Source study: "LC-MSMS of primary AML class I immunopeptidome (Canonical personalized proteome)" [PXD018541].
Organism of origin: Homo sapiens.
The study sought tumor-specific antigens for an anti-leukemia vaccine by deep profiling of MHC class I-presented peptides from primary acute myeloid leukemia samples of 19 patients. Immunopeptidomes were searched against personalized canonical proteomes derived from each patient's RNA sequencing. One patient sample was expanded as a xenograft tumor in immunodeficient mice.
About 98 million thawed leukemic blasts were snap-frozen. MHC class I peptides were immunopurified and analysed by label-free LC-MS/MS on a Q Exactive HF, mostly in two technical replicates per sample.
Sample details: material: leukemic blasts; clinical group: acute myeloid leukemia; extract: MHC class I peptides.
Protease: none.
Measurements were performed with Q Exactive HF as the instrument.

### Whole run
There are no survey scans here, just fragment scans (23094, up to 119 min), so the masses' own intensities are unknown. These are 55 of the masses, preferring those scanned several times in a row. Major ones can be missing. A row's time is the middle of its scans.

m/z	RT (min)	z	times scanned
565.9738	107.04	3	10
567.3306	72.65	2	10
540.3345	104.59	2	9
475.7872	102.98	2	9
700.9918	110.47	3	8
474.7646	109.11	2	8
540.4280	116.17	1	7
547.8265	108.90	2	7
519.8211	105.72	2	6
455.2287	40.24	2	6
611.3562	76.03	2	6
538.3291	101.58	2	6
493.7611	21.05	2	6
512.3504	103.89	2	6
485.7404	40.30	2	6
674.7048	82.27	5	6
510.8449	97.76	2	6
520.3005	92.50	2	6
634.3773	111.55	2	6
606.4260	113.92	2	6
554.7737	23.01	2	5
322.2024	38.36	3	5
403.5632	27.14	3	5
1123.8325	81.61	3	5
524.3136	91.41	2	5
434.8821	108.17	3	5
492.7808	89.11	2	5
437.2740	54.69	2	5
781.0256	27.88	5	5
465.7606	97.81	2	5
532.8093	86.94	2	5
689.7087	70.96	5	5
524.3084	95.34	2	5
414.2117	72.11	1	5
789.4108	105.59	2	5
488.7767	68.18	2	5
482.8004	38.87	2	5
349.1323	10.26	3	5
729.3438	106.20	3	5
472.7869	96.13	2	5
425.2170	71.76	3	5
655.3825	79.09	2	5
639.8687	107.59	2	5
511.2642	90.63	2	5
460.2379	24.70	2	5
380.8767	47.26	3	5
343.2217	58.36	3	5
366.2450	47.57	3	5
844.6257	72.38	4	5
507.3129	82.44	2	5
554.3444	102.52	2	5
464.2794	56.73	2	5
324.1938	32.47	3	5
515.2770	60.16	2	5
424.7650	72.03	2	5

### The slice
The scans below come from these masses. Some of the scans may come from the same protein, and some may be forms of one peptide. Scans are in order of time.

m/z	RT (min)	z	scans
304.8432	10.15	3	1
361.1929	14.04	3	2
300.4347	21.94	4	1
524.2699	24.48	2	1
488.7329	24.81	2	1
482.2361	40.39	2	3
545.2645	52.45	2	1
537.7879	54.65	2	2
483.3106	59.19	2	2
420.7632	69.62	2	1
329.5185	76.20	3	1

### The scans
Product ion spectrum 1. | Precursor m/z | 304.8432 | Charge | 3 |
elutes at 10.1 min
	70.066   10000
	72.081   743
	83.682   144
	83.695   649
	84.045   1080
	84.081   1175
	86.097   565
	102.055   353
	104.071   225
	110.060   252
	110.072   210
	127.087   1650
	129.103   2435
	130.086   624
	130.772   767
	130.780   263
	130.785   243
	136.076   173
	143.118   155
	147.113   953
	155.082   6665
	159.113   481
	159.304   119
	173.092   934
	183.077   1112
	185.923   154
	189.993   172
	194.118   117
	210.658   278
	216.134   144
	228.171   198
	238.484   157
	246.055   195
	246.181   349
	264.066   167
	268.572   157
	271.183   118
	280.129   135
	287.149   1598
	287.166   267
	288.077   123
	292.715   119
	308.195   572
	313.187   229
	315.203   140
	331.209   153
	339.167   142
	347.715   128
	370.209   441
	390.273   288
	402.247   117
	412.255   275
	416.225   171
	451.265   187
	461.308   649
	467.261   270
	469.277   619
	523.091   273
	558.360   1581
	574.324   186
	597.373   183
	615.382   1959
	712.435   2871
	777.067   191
Top hit: EAPGPSKVK
Reliability: almost certain
Source protein: Replication termination factor 2 (RTF2, Q9BY42)
Peak assignments: y1 (147.113), y2 (246.181), y4 (461.308), y5 (558.360), y6 (615.382), y6^2 (308.195), y7 (712.435), y1-H2O (129.103), y1-NH3 (130.086), y2-H2O (228.171), y6-H2O (597.373), y7-H2O^2 (347.715), b2-H2O (183.077), b3-H2O (280.129), a1 (102.055), a2 (173.092), int. PG-CO (127.087), int. PG (155.082), int. SK (216.134), int. PSK (313.187), int. SKV (315.203), int. PGPS (339.167), int. GPSK (370.209), int. PSKV (412.255), int. PGPSK (467.261), imm(P) (70.066), imm(V) (72.081), imm(E-H2O) (84.045), imm(K-NH3) (84.081)

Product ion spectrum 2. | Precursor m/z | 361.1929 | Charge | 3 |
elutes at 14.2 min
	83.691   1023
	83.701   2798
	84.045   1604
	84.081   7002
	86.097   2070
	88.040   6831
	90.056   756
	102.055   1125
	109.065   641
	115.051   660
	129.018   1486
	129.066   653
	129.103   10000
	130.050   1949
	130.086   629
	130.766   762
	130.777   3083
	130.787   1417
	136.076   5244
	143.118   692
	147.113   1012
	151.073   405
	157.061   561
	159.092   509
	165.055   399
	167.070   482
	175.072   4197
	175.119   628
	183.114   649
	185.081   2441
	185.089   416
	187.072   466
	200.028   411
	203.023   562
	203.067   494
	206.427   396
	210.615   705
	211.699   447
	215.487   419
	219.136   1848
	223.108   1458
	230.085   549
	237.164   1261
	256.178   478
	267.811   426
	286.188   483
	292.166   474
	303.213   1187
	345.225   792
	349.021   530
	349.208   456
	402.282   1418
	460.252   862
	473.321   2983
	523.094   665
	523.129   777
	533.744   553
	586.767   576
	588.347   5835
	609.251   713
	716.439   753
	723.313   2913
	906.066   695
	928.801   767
Top hit: DSYKDAVRK
Reliability: almost certain
Source protein: RNA-binding protein 5 (RBM5, P52756)
Peak assignments: y1 (147.113), y2 (303.213), y3 (402.282), y4 (473.321), y4^2 (237.164), y5 (588.347), y6 (716.439), b2 (203.067), b5 (609.251), y1-H2O (129.103), y1-NH3 (130.086), y2-NH3 (286.188), a1 (88.040), a2 (175.072), imm(K-NH3) (84.081), imm(Y) (136.076)

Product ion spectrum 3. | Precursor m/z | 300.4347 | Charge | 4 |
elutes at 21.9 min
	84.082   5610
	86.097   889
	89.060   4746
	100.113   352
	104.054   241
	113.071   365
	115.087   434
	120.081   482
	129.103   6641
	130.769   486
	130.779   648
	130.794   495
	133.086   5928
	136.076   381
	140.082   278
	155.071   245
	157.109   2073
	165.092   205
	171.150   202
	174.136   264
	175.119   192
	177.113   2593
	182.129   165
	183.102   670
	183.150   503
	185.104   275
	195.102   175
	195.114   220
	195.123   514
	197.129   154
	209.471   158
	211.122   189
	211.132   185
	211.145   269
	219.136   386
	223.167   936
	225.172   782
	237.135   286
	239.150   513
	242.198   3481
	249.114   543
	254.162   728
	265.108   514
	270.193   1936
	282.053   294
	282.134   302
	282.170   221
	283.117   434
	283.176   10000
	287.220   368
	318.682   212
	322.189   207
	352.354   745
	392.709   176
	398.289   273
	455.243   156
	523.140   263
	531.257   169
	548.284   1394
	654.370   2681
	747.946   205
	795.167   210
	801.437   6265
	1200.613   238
Top hit: RIKPRPERF
Reliability: highly likely
Source protein: RNA polymerase II subunit A C-terminal domain phosphatase SSU72 (SSU72, Q9NP77)
Peak assignments: y2 (322.189), y4 (548.284), y6 (801.437), b2 (270.193), b3 (398.289), y4-NH3 (531.257), y6-NH3^2 (392.709), a2 (242.198), imm(K-NH3) (84.082), imm(L/I) (86.097), imm(F) (120.081)

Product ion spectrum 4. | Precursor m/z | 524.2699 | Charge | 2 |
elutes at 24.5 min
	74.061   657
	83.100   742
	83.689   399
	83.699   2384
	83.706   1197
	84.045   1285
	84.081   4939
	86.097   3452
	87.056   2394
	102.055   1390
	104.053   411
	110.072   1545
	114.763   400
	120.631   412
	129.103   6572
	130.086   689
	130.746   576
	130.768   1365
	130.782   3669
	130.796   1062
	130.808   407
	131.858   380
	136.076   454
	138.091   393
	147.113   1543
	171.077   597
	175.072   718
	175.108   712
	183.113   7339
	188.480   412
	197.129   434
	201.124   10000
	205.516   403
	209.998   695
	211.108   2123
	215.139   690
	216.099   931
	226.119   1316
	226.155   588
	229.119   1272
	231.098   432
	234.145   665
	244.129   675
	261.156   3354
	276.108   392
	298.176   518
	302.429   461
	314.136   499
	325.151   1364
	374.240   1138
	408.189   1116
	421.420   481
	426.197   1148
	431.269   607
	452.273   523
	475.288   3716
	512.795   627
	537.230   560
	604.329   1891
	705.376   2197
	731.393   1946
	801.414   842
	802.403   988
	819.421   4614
Top hit: EVNTETLNK
Reliability: almost certain
Source protein: MYND-type zinc finger-containing chromatin reader ZMYND8 (ZMYND8, Q9ULU4)
Peak assignments: y1 (147.113), y2 (261.156), y3 (374.240), y4 (475.288), y5 (604.329), y6 (705.376), y7 (819.421), b2 (229.119), y1-H2O (129.103), y1-NH3 (130.086), y2-NH3 (244.129), y7-H2O (801.414), b2-H2O (211.108), b3-H2O (325.151), b4-H2O (426.197), a1 (102.055), a2 (201.124), int. TL-H2O (197.129), int. TL (215.139), int. NT (216.099), int. TE (231.098), imm(T) (74.061), imm(E-H2O) (84.045), imm(K-NH3) (84.081), imm(L/I) (86.097), imm(N) (87.056)

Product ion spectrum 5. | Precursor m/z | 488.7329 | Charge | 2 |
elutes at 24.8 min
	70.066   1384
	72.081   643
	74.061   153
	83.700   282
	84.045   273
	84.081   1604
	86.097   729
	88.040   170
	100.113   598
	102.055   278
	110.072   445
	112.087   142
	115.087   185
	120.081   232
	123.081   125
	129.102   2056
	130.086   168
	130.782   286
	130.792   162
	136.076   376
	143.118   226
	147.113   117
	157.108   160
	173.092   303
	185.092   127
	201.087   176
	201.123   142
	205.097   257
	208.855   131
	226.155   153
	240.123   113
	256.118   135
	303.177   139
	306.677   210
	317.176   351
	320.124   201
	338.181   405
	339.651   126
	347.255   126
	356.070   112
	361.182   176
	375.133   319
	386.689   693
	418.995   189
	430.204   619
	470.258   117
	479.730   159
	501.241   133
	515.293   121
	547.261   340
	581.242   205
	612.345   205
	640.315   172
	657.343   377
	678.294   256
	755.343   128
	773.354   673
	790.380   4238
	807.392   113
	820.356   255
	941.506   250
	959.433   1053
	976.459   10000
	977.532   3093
Top hit: RSGEARDW
Reliability: highly likely
Source protein: Transcriptional repressor p66-alpha (GATAD2A, Q86YP4)
Peak assignments: y1 (205.097), y2 (320.124), y4 (547.261), y7 (820.356), b4 (430.204), b5 (501.241), b6 (657.343), b7^2 (386.689), b6-NH3 (640.315), b7-NH3 (755.343), prec-H2O^2 (479.730), prec (976.459), imm(E-H2O) (84.045), imm(D) (88.040), imm(E) (102.055), imm(R-NH3) (112.087)

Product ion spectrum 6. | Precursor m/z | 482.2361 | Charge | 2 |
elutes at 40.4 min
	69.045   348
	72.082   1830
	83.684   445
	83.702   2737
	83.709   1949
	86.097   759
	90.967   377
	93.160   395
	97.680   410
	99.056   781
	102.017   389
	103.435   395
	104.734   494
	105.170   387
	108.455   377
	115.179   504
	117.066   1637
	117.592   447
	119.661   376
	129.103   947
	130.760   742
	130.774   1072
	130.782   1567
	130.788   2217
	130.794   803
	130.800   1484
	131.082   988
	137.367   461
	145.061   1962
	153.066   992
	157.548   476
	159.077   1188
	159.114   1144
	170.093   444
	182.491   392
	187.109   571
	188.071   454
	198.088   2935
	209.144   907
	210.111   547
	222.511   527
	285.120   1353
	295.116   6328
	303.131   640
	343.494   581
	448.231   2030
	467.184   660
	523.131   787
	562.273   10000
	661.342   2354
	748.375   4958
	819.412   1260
Top hit: GSASVNSRW
Reliability: almost certain
Source protein: Centrosomal protein of 170 kDa (CEP170, Q5SW79)
Peak assignments: y3 (448.231), y4 (562.273), y5 (661.342), y6 (748.375), y7 (819.412), b2 (145.061), b4 (303.131), b3-H2O (198.088), b4-H2O (285.120), a2 (117.066), int. SA-CO (131.082), int. SA (159.077), int. SV-CO (159.114), int. SV (187.109), imm(V) (72.082)

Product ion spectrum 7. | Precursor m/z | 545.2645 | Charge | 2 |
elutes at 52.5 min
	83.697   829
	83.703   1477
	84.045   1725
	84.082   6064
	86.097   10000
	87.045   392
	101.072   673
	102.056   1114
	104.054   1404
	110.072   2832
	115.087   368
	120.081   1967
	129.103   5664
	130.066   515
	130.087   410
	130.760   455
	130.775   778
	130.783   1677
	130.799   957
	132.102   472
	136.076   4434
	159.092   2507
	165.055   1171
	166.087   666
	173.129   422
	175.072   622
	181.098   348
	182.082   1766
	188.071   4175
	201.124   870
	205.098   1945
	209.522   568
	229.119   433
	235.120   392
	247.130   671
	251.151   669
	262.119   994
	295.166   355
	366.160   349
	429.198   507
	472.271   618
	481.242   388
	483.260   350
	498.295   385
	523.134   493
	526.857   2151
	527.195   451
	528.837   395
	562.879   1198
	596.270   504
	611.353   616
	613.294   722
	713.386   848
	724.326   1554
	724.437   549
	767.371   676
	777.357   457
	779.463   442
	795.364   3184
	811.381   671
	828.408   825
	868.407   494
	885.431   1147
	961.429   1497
Top hit: KGRWANDGW
Reliability: highly likely
Source protein: Protein SCAF11 (SCAF11, Q99590)
Peak assignments: y1 (205.098), y2 (262.119), y8 (961.429), b6 (713.386), b7 (828.408), b8 (885.431), b7-NH3 (811.381), b8-NH3 (868.407), imm(K-NH3) (84.082), imm(W) (159.092)

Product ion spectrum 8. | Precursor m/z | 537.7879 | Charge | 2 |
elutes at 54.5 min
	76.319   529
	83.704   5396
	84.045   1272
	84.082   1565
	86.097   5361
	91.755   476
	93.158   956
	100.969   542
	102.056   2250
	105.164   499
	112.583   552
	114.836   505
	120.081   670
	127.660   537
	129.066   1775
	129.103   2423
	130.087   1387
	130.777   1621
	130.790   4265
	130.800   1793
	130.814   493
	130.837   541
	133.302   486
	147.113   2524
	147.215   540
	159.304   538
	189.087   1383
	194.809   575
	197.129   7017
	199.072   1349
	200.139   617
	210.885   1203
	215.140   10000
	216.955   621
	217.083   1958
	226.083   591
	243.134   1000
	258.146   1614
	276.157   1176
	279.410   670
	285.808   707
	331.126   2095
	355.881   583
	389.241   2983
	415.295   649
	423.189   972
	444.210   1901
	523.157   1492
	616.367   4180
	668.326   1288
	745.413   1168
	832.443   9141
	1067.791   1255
Top hit: EISENILEK
Reliability: almost certain
Source protein: Protein SCAF11 (SCAF11, Q99590)
Peak assignments: y1 (147.113), y2 (276.157), y3 (389.241), y5 (616.367), y6 (745.413), y7 (832.443), b2 (243.134), y1-H2O (129.103), y1-NH3 (130.087), y2-H2O (258.146), b6-H2O (668.326), a1 (102.056), a2 (215.140), int. SE-CO (189.087), int. SE-H2O (199.072), int. SE (217.083), int. SEN (331.126), int. ISEN (444.210), imm(E-H2O) (84.045), imm(K-NH3) (84.082), imm(L/I) (86.097)

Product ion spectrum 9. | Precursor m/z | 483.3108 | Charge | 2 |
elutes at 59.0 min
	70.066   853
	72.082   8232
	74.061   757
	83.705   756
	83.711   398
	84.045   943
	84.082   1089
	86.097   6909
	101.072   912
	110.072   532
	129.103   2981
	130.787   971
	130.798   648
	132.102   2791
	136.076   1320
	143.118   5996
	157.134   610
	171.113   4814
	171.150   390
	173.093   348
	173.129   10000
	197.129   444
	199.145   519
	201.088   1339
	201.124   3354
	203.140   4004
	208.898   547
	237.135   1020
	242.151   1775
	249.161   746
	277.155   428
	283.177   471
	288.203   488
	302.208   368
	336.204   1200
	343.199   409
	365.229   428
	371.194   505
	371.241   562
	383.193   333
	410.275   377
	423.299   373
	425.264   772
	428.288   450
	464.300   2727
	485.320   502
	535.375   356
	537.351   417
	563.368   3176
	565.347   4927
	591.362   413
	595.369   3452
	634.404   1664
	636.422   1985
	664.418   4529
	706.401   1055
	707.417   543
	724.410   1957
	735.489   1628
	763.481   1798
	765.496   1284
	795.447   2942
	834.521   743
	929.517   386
Top hit: TVKVHVVAL
Reliability: almost certain
Source protein: Autophagy-related protein 101 (ATG101, Q9BSB4)
Peak assignments: y1 (132.102), y2 (203.140), y3 (302.208), y7 (765.496), b2 (201.124), b4 (428.288), b5 (565.347), b5^2 (283.177), b6 (664.418), b7 (763.481), b8 (834.521), b4-H2O (410.275), a1 (74.061), a2 (173.129), a5 (537.351), a6 (636.422), a7 (735.489), int. VA-CO (143.118), int. VA (171.113), int. VV-CO (171.150), int. VV (199.145), int. VH (237.135), int. VHV (336.204), int. KVH (365.229), int. VKVH (464.300), imm(V) (72.082), imm(K-NH3) (84.082), imm(L/I) (86.097), imm(H) (110.072)

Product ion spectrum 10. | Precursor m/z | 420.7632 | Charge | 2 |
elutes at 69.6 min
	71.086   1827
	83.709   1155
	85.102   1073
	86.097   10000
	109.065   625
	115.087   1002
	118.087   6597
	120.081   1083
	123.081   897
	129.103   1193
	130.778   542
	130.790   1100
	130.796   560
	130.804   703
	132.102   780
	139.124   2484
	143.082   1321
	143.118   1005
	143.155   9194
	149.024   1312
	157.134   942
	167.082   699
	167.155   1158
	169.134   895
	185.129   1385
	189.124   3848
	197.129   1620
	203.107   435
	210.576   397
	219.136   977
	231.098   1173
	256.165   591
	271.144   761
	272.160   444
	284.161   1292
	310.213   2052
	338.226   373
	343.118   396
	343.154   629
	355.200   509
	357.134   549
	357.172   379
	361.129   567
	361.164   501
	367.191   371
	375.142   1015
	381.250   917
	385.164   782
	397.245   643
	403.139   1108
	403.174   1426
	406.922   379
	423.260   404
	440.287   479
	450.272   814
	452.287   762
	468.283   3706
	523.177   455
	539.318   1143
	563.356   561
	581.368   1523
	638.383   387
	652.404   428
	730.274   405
Top hit: IASPVIAAV
Reliability: highly likely
Source protein: E3 ubiquitin-protein ligase RNF19B (RNF19B, Q6ZMZ0)
Peak assignments: y1 (118.087), y2 (189.124), b2 (185.129), b3 (272.160), b5 (468.283), b6 (581.368), b7 (652.404), y7-H2O (638.383), b5-H2O (450.272), b6-H2O (563.356), a2 (157.134), a5 (440.287), int. IAA (256.165), int. SPV (284.161), int. PVI (310.213), int. ASPV (355.200), int. PVIA (381.250), int. SPVI (397.245), int. PVIAA (452.287), imm(L/I) (86.097)

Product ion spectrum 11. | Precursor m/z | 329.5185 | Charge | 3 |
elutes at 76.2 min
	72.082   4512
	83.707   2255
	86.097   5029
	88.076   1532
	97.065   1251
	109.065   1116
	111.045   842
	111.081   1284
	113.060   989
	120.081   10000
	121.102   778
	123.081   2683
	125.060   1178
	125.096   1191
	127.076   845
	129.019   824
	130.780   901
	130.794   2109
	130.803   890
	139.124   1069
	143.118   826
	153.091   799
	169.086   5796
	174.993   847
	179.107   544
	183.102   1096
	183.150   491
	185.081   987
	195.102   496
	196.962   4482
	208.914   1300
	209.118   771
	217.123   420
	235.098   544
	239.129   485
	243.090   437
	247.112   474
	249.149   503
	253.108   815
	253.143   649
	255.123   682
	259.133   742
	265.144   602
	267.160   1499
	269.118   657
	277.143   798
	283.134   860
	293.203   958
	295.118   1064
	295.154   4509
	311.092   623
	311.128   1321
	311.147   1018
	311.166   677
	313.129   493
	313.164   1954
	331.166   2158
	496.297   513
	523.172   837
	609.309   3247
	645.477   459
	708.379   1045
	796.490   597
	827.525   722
Top hit: none found

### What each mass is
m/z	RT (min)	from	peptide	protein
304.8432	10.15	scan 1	EAPGPSKVK	RTF2
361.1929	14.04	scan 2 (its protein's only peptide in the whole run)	DSYKDAVRK	RBM5 (rests on one peptide)
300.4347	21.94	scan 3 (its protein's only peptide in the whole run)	RIKPRPERF	SSU72 (rests on one peptide)
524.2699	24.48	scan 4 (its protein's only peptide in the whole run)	EVNTETLNK	ZMYND8 (rests on one peptide)
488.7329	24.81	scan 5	RSGEARDW	GATAD2A
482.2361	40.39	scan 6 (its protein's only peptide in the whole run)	GSASVNSRW	CEP170 (rests on one peptide)
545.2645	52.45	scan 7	KGRWANDGW	SCAF11
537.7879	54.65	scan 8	EISENILEK	SCAF11
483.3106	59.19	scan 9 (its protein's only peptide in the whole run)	TVKVHVVAL	ATG101 (rests on one peptide)
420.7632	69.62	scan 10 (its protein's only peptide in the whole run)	IASPVIAAV	RNF19B (rests on one peptide)
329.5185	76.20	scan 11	unknown	-

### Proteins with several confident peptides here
- Scans 7 and 8: 2 peptides of Protein SCAF11 (SCAF11, Q99590). These scans cover residues 510-518 and 967-975 of its 1463 residues.